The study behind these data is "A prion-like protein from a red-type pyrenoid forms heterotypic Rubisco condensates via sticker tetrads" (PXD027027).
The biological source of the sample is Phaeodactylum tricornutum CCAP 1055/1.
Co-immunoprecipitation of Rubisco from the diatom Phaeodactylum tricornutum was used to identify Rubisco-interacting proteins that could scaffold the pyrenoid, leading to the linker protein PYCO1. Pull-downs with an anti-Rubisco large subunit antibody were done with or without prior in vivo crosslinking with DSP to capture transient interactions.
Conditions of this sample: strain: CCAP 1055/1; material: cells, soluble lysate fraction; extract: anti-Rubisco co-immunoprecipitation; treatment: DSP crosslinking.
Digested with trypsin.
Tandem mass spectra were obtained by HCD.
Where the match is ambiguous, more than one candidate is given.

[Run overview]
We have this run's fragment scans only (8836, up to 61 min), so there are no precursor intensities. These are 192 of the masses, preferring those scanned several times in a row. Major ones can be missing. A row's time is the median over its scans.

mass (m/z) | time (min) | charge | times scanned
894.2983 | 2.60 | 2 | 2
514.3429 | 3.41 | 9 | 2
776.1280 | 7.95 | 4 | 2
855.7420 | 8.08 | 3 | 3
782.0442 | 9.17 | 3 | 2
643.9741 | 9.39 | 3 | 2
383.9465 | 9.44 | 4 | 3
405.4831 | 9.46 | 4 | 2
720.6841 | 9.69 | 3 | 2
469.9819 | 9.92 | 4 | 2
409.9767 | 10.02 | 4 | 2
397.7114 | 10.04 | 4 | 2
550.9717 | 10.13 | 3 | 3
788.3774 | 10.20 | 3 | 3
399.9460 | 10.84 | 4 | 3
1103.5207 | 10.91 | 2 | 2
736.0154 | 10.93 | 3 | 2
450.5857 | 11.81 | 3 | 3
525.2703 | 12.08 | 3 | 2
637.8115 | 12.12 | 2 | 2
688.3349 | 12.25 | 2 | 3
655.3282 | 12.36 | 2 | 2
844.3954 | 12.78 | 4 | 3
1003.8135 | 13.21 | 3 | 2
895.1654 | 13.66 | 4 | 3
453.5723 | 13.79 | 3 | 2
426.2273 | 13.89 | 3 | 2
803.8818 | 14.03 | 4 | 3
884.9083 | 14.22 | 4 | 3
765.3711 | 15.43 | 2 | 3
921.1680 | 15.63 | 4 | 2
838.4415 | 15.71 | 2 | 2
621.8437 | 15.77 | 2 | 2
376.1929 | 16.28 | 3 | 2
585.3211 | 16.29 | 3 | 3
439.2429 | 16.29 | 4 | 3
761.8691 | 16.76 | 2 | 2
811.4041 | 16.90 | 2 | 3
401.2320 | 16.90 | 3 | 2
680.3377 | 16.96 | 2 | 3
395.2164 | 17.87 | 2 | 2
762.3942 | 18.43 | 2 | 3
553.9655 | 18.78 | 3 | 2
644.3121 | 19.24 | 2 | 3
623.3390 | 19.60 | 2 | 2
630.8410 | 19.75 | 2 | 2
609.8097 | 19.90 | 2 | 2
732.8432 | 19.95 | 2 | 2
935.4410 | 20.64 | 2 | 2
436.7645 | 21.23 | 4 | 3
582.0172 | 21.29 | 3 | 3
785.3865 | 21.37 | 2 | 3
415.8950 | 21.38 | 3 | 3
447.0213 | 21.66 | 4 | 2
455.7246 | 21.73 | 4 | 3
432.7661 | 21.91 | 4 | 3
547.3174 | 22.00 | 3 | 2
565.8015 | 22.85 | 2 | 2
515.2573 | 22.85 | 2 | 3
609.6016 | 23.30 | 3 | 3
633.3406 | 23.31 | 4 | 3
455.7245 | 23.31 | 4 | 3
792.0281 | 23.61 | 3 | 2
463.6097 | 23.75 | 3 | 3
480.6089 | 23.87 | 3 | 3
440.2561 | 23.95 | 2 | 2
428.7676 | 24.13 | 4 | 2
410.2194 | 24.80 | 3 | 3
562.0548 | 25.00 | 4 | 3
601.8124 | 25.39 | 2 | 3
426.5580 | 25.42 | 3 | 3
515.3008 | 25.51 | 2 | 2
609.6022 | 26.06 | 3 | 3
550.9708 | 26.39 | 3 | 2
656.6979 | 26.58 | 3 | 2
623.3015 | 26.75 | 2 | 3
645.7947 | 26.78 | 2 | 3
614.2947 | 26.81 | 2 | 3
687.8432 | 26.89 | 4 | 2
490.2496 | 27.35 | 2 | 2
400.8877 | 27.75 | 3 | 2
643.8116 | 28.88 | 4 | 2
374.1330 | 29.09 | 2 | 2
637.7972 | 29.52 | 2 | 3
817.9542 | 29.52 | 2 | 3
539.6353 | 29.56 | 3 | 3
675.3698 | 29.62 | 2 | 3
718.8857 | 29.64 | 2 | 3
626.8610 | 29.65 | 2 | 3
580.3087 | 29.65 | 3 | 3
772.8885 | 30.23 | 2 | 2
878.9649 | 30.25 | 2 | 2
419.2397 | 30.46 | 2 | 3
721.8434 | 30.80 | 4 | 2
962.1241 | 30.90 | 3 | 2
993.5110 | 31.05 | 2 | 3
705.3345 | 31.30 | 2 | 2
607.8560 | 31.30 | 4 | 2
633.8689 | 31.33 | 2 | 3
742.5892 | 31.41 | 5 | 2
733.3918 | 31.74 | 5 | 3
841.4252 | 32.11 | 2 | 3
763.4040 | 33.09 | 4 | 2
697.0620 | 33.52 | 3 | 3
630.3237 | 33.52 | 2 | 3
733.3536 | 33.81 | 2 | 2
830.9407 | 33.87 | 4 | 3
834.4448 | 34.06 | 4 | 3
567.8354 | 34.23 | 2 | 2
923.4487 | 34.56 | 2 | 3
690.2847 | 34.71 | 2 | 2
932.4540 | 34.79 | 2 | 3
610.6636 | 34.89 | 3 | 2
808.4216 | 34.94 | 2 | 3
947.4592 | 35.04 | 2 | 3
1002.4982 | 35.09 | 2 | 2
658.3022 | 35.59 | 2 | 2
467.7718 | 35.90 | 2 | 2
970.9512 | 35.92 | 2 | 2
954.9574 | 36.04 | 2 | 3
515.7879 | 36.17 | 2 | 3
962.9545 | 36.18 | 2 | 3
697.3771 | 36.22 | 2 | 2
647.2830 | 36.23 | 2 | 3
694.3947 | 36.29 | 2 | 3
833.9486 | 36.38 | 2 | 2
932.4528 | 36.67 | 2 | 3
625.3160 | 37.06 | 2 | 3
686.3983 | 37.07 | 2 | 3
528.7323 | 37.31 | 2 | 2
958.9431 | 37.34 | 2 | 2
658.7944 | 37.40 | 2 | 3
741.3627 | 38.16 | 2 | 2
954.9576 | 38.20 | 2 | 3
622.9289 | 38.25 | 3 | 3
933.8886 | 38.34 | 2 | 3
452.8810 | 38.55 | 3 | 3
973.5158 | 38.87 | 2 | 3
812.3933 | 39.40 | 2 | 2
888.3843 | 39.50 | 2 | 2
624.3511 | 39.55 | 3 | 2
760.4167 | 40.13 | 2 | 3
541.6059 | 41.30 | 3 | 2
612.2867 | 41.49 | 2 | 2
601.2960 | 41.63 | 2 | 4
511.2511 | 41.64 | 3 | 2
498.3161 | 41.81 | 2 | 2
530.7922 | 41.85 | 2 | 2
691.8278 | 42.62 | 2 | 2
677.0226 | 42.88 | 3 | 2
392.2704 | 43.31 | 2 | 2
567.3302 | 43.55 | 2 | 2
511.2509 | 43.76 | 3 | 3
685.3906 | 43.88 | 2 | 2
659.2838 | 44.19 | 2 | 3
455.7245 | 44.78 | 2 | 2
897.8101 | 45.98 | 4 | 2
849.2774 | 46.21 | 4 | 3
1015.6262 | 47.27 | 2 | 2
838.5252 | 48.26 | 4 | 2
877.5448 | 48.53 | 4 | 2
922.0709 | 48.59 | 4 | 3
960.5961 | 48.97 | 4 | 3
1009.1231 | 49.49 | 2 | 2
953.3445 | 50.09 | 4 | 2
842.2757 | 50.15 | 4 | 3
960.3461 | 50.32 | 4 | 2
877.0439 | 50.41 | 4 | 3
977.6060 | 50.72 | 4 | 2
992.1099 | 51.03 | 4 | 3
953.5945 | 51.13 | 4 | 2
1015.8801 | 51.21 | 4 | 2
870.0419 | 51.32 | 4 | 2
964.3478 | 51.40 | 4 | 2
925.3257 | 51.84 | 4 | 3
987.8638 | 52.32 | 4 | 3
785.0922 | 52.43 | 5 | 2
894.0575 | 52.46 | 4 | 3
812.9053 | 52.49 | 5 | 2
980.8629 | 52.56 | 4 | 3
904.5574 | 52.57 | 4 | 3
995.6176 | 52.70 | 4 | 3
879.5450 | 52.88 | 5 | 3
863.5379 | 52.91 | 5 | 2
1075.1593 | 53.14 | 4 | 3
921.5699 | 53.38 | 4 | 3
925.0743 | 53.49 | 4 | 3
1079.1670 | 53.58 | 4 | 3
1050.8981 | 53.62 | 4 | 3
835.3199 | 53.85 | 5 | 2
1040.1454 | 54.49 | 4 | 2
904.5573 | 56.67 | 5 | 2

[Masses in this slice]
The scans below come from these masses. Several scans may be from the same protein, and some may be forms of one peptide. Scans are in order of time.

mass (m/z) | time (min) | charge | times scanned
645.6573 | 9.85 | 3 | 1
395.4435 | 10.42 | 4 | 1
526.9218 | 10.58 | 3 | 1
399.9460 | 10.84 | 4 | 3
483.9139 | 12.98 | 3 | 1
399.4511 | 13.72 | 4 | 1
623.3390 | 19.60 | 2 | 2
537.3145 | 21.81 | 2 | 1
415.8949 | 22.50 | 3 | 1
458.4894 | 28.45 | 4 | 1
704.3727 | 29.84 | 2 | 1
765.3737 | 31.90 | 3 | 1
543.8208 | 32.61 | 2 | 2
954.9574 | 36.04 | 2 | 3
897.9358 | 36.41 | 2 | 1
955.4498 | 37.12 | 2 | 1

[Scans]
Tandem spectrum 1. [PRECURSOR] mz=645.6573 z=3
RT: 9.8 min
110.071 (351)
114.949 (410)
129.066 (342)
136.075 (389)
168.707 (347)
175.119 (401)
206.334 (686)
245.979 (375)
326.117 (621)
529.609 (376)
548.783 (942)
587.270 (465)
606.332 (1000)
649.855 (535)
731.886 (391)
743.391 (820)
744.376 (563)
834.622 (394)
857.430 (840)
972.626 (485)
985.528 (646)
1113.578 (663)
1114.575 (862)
Assignments: 175.119 -> y1 +R, 606.332 -> y5, 743.391 -> y6 +H, 857.430 -> y7 +N, 985.528 -> y8 +K, 1113.578 -> y9 +Q, 129.066 -> b2 +AG, 548.783 -> y9-NH3++, 110.071 -> H immonium, 136.075 -> Y immonium, 1114.575 -> y9 isotope
Sequence: AGN(deam)STYARQKNHGINFR
Conf.: 75%
Close rivals: AGNSTYARQ(deam)KNHGINFR (10%)

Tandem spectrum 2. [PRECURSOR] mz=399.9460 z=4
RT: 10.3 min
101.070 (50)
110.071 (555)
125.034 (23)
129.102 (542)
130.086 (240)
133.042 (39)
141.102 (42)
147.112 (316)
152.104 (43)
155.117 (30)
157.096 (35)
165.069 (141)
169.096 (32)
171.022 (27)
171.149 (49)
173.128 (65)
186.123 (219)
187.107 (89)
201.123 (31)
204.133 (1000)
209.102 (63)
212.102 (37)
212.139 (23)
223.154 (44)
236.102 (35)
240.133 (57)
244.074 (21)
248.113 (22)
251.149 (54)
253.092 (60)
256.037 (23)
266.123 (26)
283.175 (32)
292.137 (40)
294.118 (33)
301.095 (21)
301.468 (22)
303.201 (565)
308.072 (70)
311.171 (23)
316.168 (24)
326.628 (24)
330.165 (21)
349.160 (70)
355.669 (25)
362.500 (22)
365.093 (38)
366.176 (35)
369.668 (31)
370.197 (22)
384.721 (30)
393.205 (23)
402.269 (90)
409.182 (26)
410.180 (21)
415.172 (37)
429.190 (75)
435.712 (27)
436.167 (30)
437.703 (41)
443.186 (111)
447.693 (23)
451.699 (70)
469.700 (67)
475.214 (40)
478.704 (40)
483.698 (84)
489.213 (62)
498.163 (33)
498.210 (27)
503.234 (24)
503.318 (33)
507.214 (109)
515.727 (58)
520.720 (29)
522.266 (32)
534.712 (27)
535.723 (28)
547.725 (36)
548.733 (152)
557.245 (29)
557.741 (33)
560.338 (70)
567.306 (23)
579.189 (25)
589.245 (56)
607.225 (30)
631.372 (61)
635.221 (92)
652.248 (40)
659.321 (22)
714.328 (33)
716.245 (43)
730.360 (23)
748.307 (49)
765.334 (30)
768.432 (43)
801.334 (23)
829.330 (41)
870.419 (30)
Assignments: 147.112 -> y1 +K, 204.133 -> y2 +G, 303.201 -> y3 +V, 152.104 -> y3++, 402.269 -> y4 +V, 503.318 -> y5 +T, 560.338 -> y6 +G, 631.372 -> y7 +A, 768.432 -> y8 +H, 384.721 -> y8++, 567.306 -> y11++ +DHI, 308.072 -> b2 +M(ox)C(cam), 365.093 -> b3 +G, 579.189 -> b5 +VD, 716.245 -> b6 +H, 829.330 -> b7 +I, 415.172 -> b7++, 483.698 -> b8++ +H, 547.725 -> b10++ +AG, 129.102 -> y1-H2O, 130.086 -> y1-NH3, 186.123 -> y2-H2O, 187.107 -> y2-NH3, 244.074 -> b2-CH4SO, 301.095 -> b3-CH4SO, 652.248 -> b6-CH4SO, 765.334 -> b7-CH4SO, 589.245 -> b11-H2O++, 801.334 -> a7, 157.096 -> int. GV, 173.128 -> int. TV-CO, 201.123 -> int. TV, 209.102 -> int. HA, 223.154 -> int. HI-CO, 251.149 -> int. HI, 253.092 -> int. DH, 266.123 -> int. HAG, 366.176 -> int. DHI, 409.182 -> int. GVDH, 503.234 -> int. DHIH, 110.071 -> H immonium, 133.042 -> C(cam) immonium
Sequence: M(ox)C(cam)GVDHIHAGTVVGK
Conf.: 99%

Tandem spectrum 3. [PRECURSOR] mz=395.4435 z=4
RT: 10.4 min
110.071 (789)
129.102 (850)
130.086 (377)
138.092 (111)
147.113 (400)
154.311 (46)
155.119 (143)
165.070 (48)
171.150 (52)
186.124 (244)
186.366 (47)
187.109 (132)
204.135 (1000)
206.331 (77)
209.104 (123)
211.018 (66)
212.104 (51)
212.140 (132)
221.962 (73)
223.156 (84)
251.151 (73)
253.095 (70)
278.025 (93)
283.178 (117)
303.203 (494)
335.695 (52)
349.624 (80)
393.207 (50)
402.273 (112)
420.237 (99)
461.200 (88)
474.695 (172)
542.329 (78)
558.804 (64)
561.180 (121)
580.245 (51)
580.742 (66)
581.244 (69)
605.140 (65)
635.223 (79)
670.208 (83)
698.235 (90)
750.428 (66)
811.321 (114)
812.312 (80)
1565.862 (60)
Relative to scan 2, this peptide measures about 18.01 Da lighter. The peaks in common include that scan's y1, y2, y3 and y4. Shifted by that mass, divided by the ion's charge: that scan's b5 to 561.180, b6 to 698.235, b7 to 811.321, b8++ to 474.695.
Assignments: 147.113 -> y1 +K, 204.135 -> y2 +G, 303.203 -> y3 +V, 402.273 -> y4 +V, 561.180 -> b5, 698.235 -> b6 +H, 349.624 -> b6++, 811.321 -> b7 +I, 474.695 -> b8++ +H, 129.102 -> y1-H2O, 130.086 -> y1-NH3, 186.124 -> y2-H2O, 187.109 -> y2-NH3, 542.329 -> y6-H2O, 750.428 -> y8-H2O, 580.245 -> b11-H2O++, 209.104 -> int. HA, 223.156 -> int. HI-CO, 251.151 -> int. HI, 110.071 -> H immonium, 580.742 -> b11-H2O++ isotope, 581.244 -> b11-H2O++ 2nd isotope
Sequence: M(ox)C(cam)GVD(-h2o)HIHAGTVVGK
Conf.: 80%

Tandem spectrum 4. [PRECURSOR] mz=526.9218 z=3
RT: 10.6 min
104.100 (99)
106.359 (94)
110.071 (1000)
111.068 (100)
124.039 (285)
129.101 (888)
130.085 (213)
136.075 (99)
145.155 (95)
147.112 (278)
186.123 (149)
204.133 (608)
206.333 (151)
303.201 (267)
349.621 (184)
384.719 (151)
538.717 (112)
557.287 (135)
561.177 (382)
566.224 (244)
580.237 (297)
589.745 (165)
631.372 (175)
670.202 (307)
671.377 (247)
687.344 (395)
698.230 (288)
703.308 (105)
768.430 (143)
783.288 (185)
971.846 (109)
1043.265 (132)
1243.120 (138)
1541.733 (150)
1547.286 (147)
Compared with scan 2, the neutral mass is about 18.01 Da lighter. Recurring here: scan 2's y1, y2, y3, y7, y8 and y8++. Moved by the same mass, divided by the ion's charge: that scan's b5 to 561.177, b6 to 698.230, b10++ to 538.717.
Assignments: 147.112 -> y1 +K, 204.133 -> y2 +G, 303.201 -> y3 +V, 631.372 -> y7, 768.430 -> y8 +H, 384.719 -> y8++, 561.177 -> b5, 698.230 -> b6 +H, 349.621 -> b6++, 538.717 -> b10++, 129.101 -> y1-H2O, 130.085 -> y1-NH3, 186.123 -> y2-H2O, 580.237 -> b11-H2O++, 110.071 -> H immonium
Sequence: M(ox)C(cam)GVD(-h2o)HIHAGTVVGK
Conf.: 85%

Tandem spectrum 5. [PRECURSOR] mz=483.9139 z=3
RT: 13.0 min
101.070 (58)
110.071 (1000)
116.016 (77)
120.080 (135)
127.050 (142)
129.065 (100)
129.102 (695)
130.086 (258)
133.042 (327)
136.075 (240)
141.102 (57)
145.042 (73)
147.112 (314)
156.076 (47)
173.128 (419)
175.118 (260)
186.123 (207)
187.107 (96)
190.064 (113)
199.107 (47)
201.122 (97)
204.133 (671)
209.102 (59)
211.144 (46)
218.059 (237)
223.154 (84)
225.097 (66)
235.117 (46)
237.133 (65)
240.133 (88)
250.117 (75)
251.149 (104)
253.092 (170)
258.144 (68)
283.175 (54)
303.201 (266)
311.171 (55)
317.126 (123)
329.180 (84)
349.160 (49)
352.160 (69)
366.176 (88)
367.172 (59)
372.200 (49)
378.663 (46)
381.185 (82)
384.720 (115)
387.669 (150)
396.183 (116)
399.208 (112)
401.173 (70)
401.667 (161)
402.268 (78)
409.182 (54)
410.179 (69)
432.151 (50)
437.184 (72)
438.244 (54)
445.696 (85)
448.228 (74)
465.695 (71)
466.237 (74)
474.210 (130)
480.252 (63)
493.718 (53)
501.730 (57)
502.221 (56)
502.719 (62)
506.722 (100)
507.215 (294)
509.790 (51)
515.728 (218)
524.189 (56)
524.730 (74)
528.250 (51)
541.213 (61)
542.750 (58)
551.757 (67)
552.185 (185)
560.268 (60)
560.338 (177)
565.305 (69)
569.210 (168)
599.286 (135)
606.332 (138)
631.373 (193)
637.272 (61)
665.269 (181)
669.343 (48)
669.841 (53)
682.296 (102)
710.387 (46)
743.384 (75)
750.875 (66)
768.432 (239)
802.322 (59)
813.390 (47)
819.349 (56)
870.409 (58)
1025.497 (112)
Against scan 2, the neutral mass is about 147.04 Da lighter. The peaks in common include that scan's y1, y2, y3, y4, y6, y7, y8 and y8++. Shifted by that mass, divided by the ion's charge: scan 2's b3 to 218.059 (b2 here), b5 to 432.151 (b4 here), b6 to 569.210 (b5 here), b7 to 682.296 (b6 here), b8++ to 410.179 (b7++ here).
Assignments: 147.112 -> y1 +K, 204.133 -> y2 +G, 303.201 -> y3 +V, 402.268 -> y4 +V, 560.338 -> y6 +GT, 631.373 -> y7 +A, 768.432 -> y8 +H, 384.720 -> y8++, 509.790 -> y10++ +HI, 218.059 -> b2 +C(cam)G, 317.126 -> b3 +V, 432.151 -> b4 +D, 569.210 -> b5 +H, 682.296 -> b6 +I, 819.349 -> b7 +H, 410.179 -> b7++, 445.696 -> b8++ +A, 474.210 -> b9++ +G, 524.730 -> b10++ +T, 129.102 -> y1-H2O, 130.086 -> y1-NH3, 186.123 -> y2-H2O, 187.107 -> y2-NH3, 401.173 -> b7-H2O++, 515.728 -> b10-H2O++, 133.042 -> a1, 190.064 -> a2, 541.213 -> a5, 101.070 -> int. AG-CO, 129.065 -> int. AG, 173.128 -> int. TV-CO, 201.122 -> int. TV, 209.102 -> int. HA, 223.154 -> int. HI-CO, 225.097 -> int. DH-CO, 240.133 -> int. GTV-H2O, 251.149 -> int. HI, 253.092 -> int. DH, 258.144 -> int. GTV, 329.180 -> int. AGTV, 352.160 -> int. VDH, 366.176 -> int. DHI, 367.172 -> int. HAGT, 409.182 -> int. GVDH, 110.071 -> H immonium
Sequence: C(cam)GVDHIHAGTVVGK
Conf.: 99%

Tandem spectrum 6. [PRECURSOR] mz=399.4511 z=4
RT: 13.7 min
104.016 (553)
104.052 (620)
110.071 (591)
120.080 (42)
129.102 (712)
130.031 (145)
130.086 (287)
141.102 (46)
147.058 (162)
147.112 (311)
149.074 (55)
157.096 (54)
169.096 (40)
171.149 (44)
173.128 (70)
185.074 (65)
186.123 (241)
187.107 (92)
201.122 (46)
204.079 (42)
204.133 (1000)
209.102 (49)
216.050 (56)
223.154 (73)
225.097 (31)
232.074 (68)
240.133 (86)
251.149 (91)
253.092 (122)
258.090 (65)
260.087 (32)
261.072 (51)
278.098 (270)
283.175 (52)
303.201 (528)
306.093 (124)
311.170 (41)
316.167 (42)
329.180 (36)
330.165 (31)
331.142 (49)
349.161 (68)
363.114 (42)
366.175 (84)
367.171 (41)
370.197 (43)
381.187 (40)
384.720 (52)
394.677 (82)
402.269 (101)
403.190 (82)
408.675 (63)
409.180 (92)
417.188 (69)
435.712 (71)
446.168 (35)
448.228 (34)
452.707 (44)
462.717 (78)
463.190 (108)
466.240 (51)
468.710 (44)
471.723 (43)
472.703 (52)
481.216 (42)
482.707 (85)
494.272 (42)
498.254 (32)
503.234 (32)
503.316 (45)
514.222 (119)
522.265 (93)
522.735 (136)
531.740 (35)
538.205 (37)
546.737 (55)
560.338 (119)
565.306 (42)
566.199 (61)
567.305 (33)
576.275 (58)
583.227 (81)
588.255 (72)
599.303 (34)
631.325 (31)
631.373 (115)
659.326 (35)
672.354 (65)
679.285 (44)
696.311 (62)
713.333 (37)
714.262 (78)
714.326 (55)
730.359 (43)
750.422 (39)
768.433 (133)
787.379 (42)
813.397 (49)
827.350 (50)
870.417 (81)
Relative to scan 2, the neutral mass is about 1.98 Da lighter. Shared peaks include scan 2's y3, y4, y5, y6, y7, y8, y8++ and y11++. Moved by the same mass, divided by the ion's charge: scan 2's b2 to 306.093, b3 to 363.114, b6 to 714.262, b7 to 827.350, b8++ to 482.707.
Assignments: 147.112 -> y1 +K, 204.133 -> y2 +G, 303.201 -> y3 +V, 402.269 -> y4 +V, 503.316 -> y5 +T, 560.338 -> y6 +G, 631.373 -> y7 +A, 768.433 -> y8 +H, 384.720 -> y8++, 567.305 -> y11++ +DHI, 306.093 -> b2 +MC(pam), 363.114 -> b3 +G, 714.262 -> b6 +VDH, 827.350 -> b7 +I, 482.707 -> b8++ +H, 546.737 -> b10++ +AG, 129.102 -> y1-H2O, 130.086 -> y1-NH3, 186.123 -> y2-H2O, 187.107 -> y2-NH3, 750.422 -> y8-H2O, 588.255 -> b11-H2O++, 278.098 -> a2, 157.096 -> int. GV, 173.128 -> int. TV-CO, 201.122 -> int. TV, 204.079 -> int. C(pam)G-CO, 209.102 -> int. HA, 223.154 -> int. HI-CO, 225.097 -> int. DH-CO, 232.074 -> int. C(pam)G, 251.149 -> int. HI, 253.092 -> int. DH, 329.180 -> int. AGTV, 331.142 -> int. C(pam)GV, 366.175 -> int. DHI, 367.171 -> int. HAGT, 409.180 -> int. GVDH, 446.168 -> int. C(pam)GVD, 503.234 -> int. DHIH, 104.052 -> M immonium, 110.071 -> H immonium
Sequence: MC(pam)GVDHIHAGTVVGK
Conf.: 70%

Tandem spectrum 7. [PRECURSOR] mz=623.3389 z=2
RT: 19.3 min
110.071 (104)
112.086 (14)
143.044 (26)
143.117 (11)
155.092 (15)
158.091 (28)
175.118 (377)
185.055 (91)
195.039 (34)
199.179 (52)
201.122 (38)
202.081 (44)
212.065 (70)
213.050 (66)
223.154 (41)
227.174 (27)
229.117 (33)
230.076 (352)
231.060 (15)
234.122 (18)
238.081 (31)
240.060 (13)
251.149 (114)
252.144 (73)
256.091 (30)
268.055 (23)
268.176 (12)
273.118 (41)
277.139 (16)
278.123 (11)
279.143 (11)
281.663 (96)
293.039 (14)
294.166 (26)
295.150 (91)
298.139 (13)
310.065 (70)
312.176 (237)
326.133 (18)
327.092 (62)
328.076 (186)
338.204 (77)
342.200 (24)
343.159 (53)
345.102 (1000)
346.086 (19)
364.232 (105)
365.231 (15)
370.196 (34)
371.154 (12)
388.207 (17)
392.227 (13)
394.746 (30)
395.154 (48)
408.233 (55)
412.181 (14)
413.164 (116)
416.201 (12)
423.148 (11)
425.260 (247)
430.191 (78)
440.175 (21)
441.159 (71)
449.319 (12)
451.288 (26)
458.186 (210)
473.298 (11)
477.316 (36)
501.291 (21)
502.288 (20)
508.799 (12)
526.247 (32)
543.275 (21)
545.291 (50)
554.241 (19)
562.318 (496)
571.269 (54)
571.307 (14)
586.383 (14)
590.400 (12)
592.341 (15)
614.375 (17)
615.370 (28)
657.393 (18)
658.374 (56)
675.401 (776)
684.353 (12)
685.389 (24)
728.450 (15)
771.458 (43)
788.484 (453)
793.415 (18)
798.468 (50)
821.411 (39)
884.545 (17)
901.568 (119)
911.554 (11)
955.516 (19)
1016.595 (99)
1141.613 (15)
Assignments: 175.118 -> y1 +R, 312.176 -> y2 +H, 425.260 -> y3 +L, 562.318 -> y4 +H, 675.401 -> y5 +L, 338.204 -> y5++, 788.484 -> y6 +I, 394.746 -> y6++, 901.568 -> y7 +L, 451.288 -> y7++, 1016.595 -> y8 +D, 508.799 -> y8++, 230.076 -> b2 +DN, 345.102 -> b3 +D, 458.186 -> b4 +L, 571.269 -> b5 +I, 684.353 -> b6 +L, 821.411 -> b7 +H, 158.091 -> y1-NH3, 294.166 -> y2-H2O, 295.150 -> y2-NH3, 408.233 -> y3-NH3, 545.291 -> y4-NH3, 658.374 -> y5-NH3, 771.458 -> y6-NH3, 884.545 -> y7-NH3, 212.065 -> b2-H2O, 213.050 -> b2-NH3, 327.092 -> b3-H2O, 328.076 -> b3-NH3, 440.175 -> b4-H2O, 441.159 -> b4-NH3, 554.241 -> b5-NH3, 202.081 -> a2, 430.191 -> a4, 543.275 -> a5, 793.415 -> a7, 199.179 -> int. LI-CO, 201.122 -> int. DL-CO, 223.154 -> int. LH-CO, 227.174 -> int. LI, 229.117 -> int. DL, 251.149 -> int. LH, 342.200 -> int. DLI, 343.159 -> int. NDL, 364.232 -> int. ILH, 388.207 -> int. HLH, 477.316 -> int. LILH, 501.291 -> int. LHLH, 110.071 -> H immonium, 112.086 -> R-NH3 immonium
Sequence: DNDLILHLHR
Conf.: 99%

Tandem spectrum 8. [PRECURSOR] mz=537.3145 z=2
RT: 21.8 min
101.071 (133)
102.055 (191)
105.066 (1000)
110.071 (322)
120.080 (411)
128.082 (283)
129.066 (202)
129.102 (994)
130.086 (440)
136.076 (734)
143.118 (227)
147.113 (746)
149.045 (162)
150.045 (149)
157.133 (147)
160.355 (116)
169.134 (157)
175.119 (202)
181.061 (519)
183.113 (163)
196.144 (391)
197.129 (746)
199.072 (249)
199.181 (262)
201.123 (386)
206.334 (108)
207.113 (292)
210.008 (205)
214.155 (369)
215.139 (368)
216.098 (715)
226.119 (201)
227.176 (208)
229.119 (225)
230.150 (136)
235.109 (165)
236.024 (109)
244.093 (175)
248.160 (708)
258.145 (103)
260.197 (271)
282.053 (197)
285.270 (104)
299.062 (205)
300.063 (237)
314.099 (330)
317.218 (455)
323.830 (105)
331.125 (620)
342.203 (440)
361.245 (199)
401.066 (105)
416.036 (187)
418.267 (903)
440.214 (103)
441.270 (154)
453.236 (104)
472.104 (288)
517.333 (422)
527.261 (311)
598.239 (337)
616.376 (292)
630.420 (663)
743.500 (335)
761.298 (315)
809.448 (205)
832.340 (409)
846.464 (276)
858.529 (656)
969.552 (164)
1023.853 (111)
Assignments: 147.113 -> y1 +K, 260.197 -> y2 +I, 317.218 -> y3 +G, 418.267 -> y4 +T, 517.333 -> y5 +V, 630.420 -> y6 +L, 743.500 -> y7 +I, 858.529 -> y8 +D, 216.098 -> b2 +SQ, 331.125 -> b3 +D, 129.102 -> y1-H2O, 130.086 -> y1-NH3, 199.072 -> b2-NH3, 314.099 -> b3-NH3, 258.145 -> int. VTG, 342.203 -> int. DIL, 441.270 -> int. DILV, 101.071 -> Q immonium
Sequence: SQDILVTGIK
Conf.: 99%

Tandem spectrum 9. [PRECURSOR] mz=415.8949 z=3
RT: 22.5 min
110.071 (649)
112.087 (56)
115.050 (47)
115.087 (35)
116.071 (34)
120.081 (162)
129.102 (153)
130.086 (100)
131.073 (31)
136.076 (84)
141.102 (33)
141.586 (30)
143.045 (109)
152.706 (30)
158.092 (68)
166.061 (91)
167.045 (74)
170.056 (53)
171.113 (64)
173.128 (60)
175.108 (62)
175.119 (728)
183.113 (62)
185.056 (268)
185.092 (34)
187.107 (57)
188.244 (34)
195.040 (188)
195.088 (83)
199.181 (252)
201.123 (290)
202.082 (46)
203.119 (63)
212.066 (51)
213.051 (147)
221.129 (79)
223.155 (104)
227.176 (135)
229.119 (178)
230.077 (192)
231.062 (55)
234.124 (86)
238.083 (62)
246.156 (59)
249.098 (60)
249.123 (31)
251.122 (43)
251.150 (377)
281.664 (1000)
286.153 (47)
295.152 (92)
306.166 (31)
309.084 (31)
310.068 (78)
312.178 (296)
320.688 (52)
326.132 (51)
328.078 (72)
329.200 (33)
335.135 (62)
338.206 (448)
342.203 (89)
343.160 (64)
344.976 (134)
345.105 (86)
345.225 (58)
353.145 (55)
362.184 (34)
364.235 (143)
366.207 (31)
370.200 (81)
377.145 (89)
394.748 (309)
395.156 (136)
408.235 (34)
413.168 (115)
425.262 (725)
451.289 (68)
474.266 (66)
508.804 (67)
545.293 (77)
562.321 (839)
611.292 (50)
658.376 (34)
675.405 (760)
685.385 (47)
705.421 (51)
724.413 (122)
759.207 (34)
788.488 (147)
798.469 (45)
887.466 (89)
The same neutral mass as scan 7, at another charge, but 3 min later. The peaks in common include that scan's y3, y4, y5, y5++, y6, y6++, y7++ and y8++.
Assignments: 175.119 -> y1 +R, 312.178 -> y2 +H, 425.262 -> y3 +L, 562.321 -> y4 +H, 281.664 -> y4++, 675.405 -> y5 +L, 338.206 -> y5++, 788.488 -> y6 +I, 394.748 -> y6++, 451.289 -> y7++ +L, 508.804 -> y8++ +D, 230.077 -> b2 +DN, 345.105 -> b3 +D, 158.092 -> y1-NH3, 295.152 -> y2-NH3, 408.235 -> y3-NH3, 545.293 -> y4-NH3, 658.376 -> y5-NH3, 212.066 -> b2-H2O, 213.051 -> b2-NH3, 328.078 -> b3-NH3, 202.082 -> a2, 199.181 -> int. LI-CO, 201.123 -> int. DL-CO, 223.155 -> int. LH-CO, 227.176 -> int. LI, 229.119 -> int. DL, 251.150 -> int. LH, 342.203 -> int. DLI, 343.160 -> int. NDL, 364.235 -> int. ILH, 110.071 -> H immonium, 112.087 -> R-NH3 immonium
Sequence: DNDLILHLHR
Conf.: 99%

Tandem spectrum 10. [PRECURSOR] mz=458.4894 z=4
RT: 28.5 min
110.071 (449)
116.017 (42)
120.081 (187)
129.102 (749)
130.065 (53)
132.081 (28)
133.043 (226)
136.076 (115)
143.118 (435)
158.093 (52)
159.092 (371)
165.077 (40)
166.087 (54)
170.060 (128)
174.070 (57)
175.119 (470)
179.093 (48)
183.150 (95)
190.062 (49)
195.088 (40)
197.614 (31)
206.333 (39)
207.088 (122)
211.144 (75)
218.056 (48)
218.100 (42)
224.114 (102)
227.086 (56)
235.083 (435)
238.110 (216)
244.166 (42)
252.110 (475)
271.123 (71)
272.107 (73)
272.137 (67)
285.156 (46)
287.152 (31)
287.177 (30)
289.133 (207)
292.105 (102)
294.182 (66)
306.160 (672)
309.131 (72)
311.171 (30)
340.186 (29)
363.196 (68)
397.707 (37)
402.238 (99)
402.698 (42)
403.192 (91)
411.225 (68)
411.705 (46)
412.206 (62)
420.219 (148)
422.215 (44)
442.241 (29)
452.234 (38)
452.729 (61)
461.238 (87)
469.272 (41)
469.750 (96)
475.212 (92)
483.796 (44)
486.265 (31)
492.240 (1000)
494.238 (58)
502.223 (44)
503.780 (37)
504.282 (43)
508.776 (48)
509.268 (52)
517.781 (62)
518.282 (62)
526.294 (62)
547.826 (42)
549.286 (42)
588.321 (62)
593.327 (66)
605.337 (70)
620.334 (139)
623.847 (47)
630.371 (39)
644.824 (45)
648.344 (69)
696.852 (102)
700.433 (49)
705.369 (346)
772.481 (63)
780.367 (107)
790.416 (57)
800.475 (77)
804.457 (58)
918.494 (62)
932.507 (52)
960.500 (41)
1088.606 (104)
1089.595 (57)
Assignments: 175.119 -> y1 +R, 306.160 -> y2 +M, 492.240 -> y3 +W, 620.334 -> y4 +K, 780.367 -> y5 +C(cam), 648.344 -> y9++, 705.369 -> y10++ +N, 790.416 -> y12++ +GI, 252.110 -> b2 +NH, 309.131 -> b3 +G, 422.215 -> b4 +I, 420.219 -> b7++ +NFR, 469.750 -> b8++ +V, 526.294 -> b9++ +I, 509.268 -> b12+++ +C(cam)KW, 158.093 -> y1-NH3, 289.133 -> y2-NH3, 475.212 -> y3-NH3, 238.110 -> y3-NH3++, 696.852 -> y10-NH3++, 235.083 -> b2-NH3, 292.105 -> b3-NH3, 411.705 -> b7-NH3++, 461.238 -> b8-NH3++, 517.781 -> b9-NH3++, 224.114 -> a2, 195.088 -> int. HG, 285.156 -> int. GIN, 110.071 -> H immonium, 120.081 -> F immonium, 133.043 -> C(cam) immonium, 159.092 -> W immonium, 518.282 -> b9-NH3++ isotope
Sequence: NHGINFRVIC(cam)KWMR
Conf.: 99%

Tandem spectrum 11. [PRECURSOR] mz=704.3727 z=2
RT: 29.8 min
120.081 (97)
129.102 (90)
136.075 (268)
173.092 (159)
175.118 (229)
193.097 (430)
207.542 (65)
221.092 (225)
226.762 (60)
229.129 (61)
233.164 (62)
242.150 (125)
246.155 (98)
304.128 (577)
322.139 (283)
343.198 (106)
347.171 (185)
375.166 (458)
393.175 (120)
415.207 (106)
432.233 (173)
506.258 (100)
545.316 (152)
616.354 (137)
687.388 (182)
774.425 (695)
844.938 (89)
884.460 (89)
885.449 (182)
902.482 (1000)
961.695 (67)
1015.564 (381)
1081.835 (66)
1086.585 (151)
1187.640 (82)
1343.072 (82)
Assignments: 175.118 -> y1 +R, 246.155 -> y2 +A, 432.233 -> y3 +W, 545.316 -> y4 +I, 616.354 -> y5 +A, 687.388 -> y6 +A, 774.425 -> y7 +S, 902.482 -> y8 +Q, 1015.564 -> y9 +I, 1086.585 -> y10 +A, 1187.640 -> y11 +T, 221.092 -> b2 +GY, 322.139 -> b3 +T, 393.175 -> b4 +A, 506.258 -> b5 +I, 229.129 -> y2-NH3, 415.207 -> y3-NH3, 884.460 -> y8-H2O, 885.449 -> y8-NH3, 304.128 -> b3-H2O, 375.166 -> b4-H2O, 193.097 -> a2, 173.092 -> int. TA, 242.150 -> int. IQ, 343.198 -> int. SAAI, 136.075 -> Y immonium
Sequence: GYTAIQSAAIWAR
Conf.: 99%

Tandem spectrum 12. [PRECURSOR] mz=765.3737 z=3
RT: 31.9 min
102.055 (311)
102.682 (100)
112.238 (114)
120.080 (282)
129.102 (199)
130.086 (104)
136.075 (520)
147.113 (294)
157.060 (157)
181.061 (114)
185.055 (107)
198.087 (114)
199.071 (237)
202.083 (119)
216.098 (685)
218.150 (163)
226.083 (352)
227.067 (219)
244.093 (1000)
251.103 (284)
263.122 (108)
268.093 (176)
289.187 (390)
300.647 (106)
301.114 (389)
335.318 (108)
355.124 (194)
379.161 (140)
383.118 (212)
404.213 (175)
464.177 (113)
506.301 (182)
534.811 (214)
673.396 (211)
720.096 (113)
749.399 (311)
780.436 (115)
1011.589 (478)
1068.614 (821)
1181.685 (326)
Assignments: 147.113 -> y1 +K, 218.150 -> y2 +A, 289.187 -> y3 +A, 404.213 -> y4 +N(deam), 673.396 -> y6 +LR, 1011.589 -> y9 +PQI, 506.301 -> y9++, 1068.614 -> y10 +G, 534.811 -> y10++, 749.399 -> y14++, 244.093 -> b2 +NE, 301.114 -> b3 +G, 129.102 -> y1-H2O, 130.086 -> y1-NH3, 226.083 -> b2-H2O, 227.067 -> b2-NH3, 355.124 -> b4-NH3, 216.098 -> a2, 202.083 -> int. NS, 464.177 -> int. FNSD, 102.055 -> E immonium, 120.080 -> F immonium, 136.075 -> Y immonium
Sequence: NEGADYFNSDIGPQILRN(deam)AAK
Conf.: 95%

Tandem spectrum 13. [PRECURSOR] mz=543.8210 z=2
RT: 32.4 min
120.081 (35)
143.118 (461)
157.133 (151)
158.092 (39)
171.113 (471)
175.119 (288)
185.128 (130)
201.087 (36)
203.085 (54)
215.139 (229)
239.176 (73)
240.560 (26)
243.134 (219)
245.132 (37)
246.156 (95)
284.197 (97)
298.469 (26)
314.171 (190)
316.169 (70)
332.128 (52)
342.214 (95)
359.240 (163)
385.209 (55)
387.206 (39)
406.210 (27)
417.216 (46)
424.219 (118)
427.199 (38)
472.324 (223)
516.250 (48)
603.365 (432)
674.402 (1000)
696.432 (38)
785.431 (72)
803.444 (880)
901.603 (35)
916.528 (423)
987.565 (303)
Assignments: 175.119 -> y1 +R, 246.156 -> y2 +A, 359.240 -> y3 +L, 472.324 -> y4 +I, 603.365 -> y5 +M, 674.402 -> y6 +A, 803.444 -> y7 +E, 916.528 -> y8 +L, 987.565 -> y9 +A, 171.113 -> b2 +VA, 284.197 -> b3 +L, 158.092 -> y1-NH3, 342.214 -> y3-NH3, 785.431 -> y7-H2O, 143.118 -> a2, 157.133 -> int. AL-CO, 185.128 -> int. AL, 201.087 -> int. EA, 203.085 -> int. AM, 215.139 -> int. LE-CO, 243.134 -> int. LE, 245.132 -> int. MI, 314.171 -> int. ALE, 316.169 -> int. AMI, 332.128 -> int. EAM, 385.209 -> int. ALEA
Sequence: VALEAMILAR
Conf.: 99%

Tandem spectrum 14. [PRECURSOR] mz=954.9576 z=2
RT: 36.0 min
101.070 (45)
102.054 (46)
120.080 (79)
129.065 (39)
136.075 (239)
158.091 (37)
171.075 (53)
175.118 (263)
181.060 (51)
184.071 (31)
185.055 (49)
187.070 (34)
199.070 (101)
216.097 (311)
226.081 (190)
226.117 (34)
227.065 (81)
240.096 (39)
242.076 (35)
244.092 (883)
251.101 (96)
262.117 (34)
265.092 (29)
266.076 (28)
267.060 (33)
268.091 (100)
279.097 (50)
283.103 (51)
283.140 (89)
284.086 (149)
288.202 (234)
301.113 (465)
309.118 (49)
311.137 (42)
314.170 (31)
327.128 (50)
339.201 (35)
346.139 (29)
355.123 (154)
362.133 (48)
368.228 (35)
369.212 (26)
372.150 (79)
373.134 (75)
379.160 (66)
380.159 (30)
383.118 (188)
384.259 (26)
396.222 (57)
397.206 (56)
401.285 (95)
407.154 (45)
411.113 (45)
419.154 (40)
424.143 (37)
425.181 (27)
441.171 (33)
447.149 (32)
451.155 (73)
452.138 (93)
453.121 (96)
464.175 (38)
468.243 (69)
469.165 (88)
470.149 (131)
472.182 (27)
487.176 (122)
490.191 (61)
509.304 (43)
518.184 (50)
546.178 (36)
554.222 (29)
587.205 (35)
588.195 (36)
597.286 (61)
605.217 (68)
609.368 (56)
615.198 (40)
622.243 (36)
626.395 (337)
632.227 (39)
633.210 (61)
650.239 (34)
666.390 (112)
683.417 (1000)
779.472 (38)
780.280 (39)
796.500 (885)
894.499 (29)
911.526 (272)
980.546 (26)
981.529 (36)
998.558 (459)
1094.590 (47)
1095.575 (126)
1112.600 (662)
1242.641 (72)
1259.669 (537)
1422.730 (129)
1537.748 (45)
Against scan 12, the neutral mass is about 385.20 Da lighter. The peaks in common include that scan's b2 and b3. Shifted by that mass: scan 12's y6 to 288.202 (y2 here), y9 to 626.395 (y5 here), y10 to 683.417 (y6 here).
Assignments: 175.118 -> y1 +R, 288.202 -> y2 +L, 401.285 -> y3 +I, 626.395 -> y5 +PQ, 683.417 -> y6 +G, 796.500 -> y7 +I, 911.526 -> y8 +D, 998.558 -> y9 +S, 1112.600 -> y10 +N, 1259.669 -> y11 +F, 1422.730 -> y12 +Y, 1537.748 -> y13 +D, 244.092 -> b2 +NE, 301.113 -> b3 +G, 372.150 -> b4 +A, 487.176 -> b5 +D, 650.239 -> b6 +Y, 158.091 -> y1-NH3, 384.259 -> y3-NH3, 609.368 -> y5-NH3, 666.390 -> y6-NH3, 779.472 -> y7-NH3, 894.499 -> y8-NH3, 980.546 -> y9-H2O, 981.529 -> y9-NH3, 1094.590 -> y10-H2O, 1095.575 -> y10-NH3, 1242.641 -> y11-NH3, 226.081 -> b2-H2O, 227.065 -> b2-NH3, 283.103 -> b3-H2O, 284.086 -> b3-NH3, 355.123 -> b4-NH3, 469.165 -> b5-H2O, 470.149 -> b5-NH3, 632.227 -> b6-H2O, 633.210 -> b6-NH3, 780.280 -> b7-NH3, 216.097 -> a2, 622.243 -> a6, 129.065 -> int. GA, 187.070 -> int. EG, 226.117 -> int. PQ, 251.101 -> int. DY-CO, 262.117 -> int. FN, 279.097 -> int. DY, 283.140 -> int. GPQ, 311.137 -> int. YF, 339.201 -> int. PQI, 373.134 -> int. EGAD, 396.222 -> int. IGPQ, 407.154 -> int. GADY, 425.181 -> int. YFN, 464.175 -> int. FNSD, 101.070 -> Q immonium, 102.054 -> E immonium, 120.080 -> F immonium, 136.075 -> Y immonium
Sequence: NEGADYFNSDIGPQILR
Conf.: 99%

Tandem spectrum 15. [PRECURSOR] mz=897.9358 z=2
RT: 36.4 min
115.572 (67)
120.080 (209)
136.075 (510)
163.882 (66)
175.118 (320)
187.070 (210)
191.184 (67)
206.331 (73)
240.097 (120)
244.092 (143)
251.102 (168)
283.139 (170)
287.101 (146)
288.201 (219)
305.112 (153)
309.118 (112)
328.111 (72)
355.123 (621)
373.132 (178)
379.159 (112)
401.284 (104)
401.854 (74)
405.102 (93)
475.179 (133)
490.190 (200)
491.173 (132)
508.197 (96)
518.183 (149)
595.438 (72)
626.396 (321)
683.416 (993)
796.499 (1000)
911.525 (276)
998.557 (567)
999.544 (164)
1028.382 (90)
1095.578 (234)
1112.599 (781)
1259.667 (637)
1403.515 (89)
Compared with scan 14, this peptide measures about 114.04 Da lighter. Recurring here: that scan's y3, y5, y6, y7, y8, y9, y10 and y11. Moved by the same mass: scan 14's b3 to 187.070 (b2 here), b5 to 373.132 (b4 here).
Assignments: 175.118 -> y1 +R, 288.201 -> y2 +L, 401.284 -> y3 +I, 626.396 -> y5 +PQ, 683.416 -> y6 +G, 796.499 -> y7 +I, 911.525 -> y8 +D, 998.557 -> y9 +S, 1112.599 -> y10 +N, 1259.667 -> y11 +F, 187.070 -> b2 +EG, 373.132 -> b4 +AD, 1095.578 -> y10-NH3, 240.097 -> b3-H2O, 355.123 -> b4-H2O, 518.183 -> b5-H2O, 244.092 -> int. GAD, 283.139 -> int. GPQ, 120.080 -> F immonium, 136.075 -> Y immonium
Sequence: EGADYFNSDIGPQILR
Conf.: 99%

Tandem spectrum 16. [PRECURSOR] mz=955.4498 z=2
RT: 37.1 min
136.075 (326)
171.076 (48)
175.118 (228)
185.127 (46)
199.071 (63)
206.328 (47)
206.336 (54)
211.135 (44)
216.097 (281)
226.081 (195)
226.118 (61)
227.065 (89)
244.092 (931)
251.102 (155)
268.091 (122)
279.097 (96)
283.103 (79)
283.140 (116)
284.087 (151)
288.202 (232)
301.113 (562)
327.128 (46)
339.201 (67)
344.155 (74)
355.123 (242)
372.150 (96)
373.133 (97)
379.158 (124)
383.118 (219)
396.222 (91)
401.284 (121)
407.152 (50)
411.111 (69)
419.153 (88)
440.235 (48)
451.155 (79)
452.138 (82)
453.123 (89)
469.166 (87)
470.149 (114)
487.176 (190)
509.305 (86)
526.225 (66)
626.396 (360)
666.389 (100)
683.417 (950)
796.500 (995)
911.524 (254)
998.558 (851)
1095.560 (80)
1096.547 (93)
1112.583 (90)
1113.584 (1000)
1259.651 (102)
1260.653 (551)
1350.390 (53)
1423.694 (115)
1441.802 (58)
Against scan 14, this peptide measures about 0.98 Da heavier. Shared peaks include scan 14's y1, y2, y3, y5, y6, y7, y8 and y9. Shifted by that mass: that scan's y10 to 1113.584, y11 to 1260.653.
Assignments: 175.118 -> y1 +R, 288.202 -> y2 +L, 401.284 -> y3 +I, 626.396 -> y5 +PQ, 683.417 -> y6 +G, 796.500 -> y7 +I, 911.524 -> y8 +D, 998.558 -> y9 +S, 1113.584 -> y10 +N(deam), 1260.653 -> y11 +F, 244.092 -> b2 +NE, 301.113 -> b3 +G, 372.150 -> b4 +A, 487.176 -> b5 +D, 666.389 -> y6-NH3, 226.081 -> b2-H2O, 227.065 -> b2-NH3, 283.103 -> b3-H2O, 284.087 -> b3-NH3, 355.123 -> b4-NH3, 469.166 -> b5-H2O, 470.149 -> b5-NH3, 216.097 -> a2, 344.155 -> a4, 226.118 -> int. PQ, 251.102 -> int. DY-CO, 279.097 -> int. DY, 283.140 -> int. GPQ, 339.201 -> int. PQI, 373.133 -> int. EGAD, 396.222 -> int. IGPQ, 407.152 -> int. GADY, 136.075 -> Y immonium
Sequence: NEGADYFN(deam)SDIGPQILR
Conf.: 99%

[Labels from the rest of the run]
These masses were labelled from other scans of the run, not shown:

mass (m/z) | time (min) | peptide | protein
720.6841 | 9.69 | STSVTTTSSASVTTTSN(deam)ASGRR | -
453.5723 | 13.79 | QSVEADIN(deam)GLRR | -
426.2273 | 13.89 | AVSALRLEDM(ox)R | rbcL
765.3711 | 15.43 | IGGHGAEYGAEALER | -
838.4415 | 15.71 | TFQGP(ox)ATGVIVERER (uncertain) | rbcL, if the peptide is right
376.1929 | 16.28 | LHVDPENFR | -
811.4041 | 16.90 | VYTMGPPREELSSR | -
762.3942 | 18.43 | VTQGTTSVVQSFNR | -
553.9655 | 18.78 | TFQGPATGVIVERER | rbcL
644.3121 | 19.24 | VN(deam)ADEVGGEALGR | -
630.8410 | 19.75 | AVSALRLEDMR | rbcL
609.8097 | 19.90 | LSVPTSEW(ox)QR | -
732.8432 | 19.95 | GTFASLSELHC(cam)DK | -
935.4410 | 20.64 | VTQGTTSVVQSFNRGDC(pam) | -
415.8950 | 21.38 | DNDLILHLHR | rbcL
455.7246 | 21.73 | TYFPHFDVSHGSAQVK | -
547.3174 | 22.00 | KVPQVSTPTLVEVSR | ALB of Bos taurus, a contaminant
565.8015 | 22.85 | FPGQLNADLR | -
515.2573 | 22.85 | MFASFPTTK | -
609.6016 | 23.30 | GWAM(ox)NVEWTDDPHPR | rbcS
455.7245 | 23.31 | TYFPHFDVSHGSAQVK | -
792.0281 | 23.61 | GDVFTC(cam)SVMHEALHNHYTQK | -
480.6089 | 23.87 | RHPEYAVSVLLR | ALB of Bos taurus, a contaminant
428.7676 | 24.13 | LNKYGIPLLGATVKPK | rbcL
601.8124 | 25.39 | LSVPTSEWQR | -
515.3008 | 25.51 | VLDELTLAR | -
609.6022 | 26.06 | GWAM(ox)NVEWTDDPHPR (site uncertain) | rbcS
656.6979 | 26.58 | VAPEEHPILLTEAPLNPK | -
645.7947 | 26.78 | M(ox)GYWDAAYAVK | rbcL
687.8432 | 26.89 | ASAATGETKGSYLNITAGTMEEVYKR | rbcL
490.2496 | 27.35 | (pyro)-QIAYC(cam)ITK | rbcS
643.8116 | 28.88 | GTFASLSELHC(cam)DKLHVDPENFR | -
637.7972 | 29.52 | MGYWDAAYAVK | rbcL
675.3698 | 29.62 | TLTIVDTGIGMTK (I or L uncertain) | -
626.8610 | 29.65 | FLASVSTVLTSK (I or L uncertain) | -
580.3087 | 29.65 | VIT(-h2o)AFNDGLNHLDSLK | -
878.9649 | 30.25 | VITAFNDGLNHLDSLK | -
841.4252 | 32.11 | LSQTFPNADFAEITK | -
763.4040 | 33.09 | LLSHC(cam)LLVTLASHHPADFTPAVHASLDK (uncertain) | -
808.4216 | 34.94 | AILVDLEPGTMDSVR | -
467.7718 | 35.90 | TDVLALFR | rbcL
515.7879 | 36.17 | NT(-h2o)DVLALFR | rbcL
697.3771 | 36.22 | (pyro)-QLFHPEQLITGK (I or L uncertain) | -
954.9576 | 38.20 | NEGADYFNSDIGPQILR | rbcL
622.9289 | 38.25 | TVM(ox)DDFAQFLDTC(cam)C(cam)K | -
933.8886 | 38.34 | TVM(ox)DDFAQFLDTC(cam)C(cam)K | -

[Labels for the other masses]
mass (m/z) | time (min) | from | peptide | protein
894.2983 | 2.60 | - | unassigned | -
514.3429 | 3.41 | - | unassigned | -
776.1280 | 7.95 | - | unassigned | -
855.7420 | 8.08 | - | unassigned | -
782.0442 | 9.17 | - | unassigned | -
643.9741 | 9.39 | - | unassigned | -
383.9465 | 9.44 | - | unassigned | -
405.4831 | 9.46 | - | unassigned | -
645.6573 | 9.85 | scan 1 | AGN(deam)STYARQKNHGINFR (uncertain) | rbcL
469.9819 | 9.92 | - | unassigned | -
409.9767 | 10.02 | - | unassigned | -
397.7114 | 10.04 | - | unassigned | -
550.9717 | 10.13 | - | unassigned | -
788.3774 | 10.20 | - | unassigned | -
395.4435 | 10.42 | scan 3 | M(ox)C(cam)GVD(-h2o)HIHAGTVVGK (uncertain) | rbcL, if the peptide is right
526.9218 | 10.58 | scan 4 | M(ox)C(cam)GVD(-h2o)HIHAGTVVGK | rbcL
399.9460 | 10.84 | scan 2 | M(ox)C(cam)GVDHIHAGTVVGK | rbcL
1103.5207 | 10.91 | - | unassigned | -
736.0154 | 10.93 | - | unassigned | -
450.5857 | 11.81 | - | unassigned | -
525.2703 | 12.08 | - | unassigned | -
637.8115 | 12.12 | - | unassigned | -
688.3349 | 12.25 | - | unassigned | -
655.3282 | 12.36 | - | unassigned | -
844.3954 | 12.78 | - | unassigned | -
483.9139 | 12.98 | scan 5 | C(cam)GVDHIHAGTVVGK | rbcL
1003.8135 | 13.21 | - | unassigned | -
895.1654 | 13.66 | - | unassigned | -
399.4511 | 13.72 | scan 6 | MC(pam)GVDHIHAGTVVGK (uncertain) | rbcL, if the peptide is right
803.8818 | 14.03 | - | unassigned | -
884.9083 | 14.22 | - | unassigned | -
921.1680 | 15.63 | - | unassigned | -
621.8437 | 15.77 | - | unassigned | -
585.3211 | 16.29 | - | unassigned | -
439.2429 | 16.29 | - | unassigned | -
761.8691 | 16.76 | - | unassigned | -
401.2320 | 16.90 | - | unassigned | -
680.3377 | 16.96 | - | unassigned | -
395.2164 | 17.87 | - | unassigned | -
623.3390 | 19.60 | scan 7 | DNDLILHLHR | rbcL
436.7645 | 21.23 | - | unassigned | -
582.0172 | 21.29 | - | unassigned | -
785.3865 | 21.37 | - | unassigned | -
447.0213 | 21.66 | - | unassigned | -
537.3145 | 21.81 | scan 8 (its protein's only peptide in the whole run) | SQDILVTGIK | atpB (rests on one peptide)
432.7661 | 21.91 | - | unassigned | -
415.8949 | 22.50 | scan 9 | DNDLILHLHR | rbcL
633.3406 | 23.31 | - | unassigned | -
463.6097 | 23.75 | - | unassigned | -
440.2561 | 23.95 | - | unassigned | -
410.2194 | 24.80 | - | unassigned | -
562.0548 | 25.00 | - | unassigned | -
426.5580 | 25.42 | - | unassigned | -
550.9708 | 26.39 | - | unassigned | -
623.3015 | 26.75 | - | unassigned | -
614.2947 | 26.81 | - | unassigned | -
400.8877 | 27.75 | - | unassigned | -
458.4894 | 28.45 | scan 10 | NHGINFRVIC(cam)KWMR | rbcL
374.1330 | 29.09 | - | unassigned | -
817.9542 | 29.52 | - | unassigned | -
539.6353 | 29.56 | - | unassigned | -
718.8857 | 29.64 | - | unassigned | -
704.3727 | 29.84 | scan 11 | GYTAIQSAAIWAR | rbcL
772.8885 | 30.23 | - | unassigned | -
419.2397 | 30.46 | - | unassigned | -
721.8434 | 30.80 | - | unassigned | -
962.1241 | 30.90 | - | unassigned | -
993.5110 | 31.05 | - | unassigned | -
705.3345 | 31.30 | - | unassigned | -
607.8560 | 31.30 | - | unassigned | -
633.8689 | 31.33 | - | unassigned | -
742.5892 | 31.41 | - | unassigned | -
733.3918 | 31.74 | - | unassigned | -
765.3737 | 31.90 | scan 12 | NEGADYFNSDIGPQILRN(deam)AAK | rbcL
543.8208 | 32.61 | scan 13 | VALEAMILAR | rbcL
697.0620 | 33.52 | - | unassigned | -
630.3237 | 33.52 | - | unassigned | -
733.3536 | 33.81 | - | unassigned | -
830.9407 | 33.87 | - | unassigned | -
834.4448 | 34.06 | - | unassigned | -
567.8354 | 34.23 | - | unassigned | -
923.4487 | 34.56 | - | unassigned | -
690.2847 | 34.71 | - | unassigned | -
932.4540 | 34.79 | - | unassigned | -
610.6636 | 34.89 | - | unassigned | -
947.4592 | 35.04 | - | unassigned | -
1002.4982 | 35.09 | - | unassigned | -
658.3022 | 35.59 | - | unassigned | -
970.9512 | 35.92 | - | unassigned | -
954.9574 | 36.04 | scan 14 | NEGADYFNSDIGPQILR | rbcL
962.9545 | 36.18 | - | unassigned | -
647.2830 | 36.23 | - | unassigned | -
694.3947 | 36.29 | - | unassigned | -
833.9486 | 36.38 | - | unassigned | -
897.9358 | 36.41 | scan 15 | EGADYFNSDIGPQILR | rbcL
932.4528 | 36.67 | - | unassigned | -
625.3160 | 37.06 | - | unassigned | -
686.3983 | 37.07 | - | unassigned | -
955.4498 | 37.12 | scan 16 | NEGADYFN(deam)SDIGPQILR | rbcL
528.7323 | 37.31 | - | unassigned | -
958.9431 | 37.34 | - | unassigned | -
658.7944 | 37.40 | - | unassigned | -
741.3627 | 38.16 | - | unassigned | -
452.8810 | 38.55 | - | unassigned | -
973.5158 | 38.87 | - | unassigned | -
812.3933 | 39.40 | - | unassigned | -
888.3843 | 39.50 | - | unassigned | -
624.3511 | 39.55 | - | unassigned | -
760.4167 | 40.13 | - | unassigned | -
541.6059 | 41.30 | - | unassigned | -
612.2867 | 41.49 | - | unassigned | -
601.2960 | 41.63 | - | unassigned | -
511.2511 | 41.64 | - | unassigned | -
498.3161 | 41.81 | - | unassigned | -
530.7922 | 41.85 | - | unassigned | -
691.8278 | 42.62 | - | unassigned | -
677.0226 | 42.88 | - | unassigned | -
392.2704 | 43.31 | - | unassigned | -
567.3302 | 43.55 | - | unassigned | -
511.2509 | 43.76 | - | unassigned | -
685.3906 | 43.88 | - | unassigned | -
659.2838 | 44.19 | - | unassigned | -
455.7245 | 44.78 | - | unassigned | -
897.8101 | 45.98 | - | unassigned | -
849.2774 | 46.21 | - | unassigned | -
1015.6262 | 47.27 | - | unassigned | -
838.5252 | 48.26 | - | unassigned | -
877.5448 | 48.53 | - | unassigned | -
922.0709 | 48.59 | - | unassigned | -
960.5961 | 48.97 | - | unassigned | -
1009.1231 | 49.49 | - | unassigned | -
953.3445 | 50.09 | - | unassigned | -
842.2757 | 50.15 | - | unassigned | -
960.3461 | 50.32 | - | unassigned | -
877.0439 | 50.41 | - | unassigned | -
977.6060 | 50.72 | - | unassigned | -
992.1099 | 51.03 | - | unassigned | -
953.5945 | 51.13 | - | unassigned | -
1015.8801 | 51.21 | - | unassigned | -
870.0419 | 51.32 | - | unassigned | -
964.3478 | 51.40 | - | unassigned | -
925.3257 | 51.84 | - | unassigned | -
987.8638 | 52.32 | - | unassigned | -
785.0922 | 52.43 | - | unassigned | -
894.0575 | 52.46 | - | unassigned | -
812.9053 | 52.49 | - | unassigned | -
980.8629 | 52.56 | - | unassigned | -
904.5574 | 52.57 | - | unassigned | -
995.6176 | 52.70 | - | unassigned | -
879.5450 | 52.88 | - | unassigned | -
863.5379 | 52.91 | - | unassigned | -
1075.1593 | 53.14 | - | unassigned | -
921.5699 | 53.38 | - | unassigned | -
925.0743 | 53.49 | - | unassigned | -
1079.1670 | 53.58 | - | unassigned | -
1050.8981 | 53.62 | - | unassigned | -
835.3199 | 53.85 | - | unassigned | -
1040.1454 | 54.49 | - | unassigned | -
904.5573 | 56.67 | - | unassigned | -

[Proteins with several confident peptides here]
- Scans 1, 2, 4, 5, 7, 9, 10, 11, 12, 13, 14, 15 and 16: 10 peptides of Ribulose bisphosphate carboxylase large chain (rbcL, Q9TK52). These scans cover residues 276-337 and 425-455 of its 490 residues. Scans 3 and 6 may belong here too.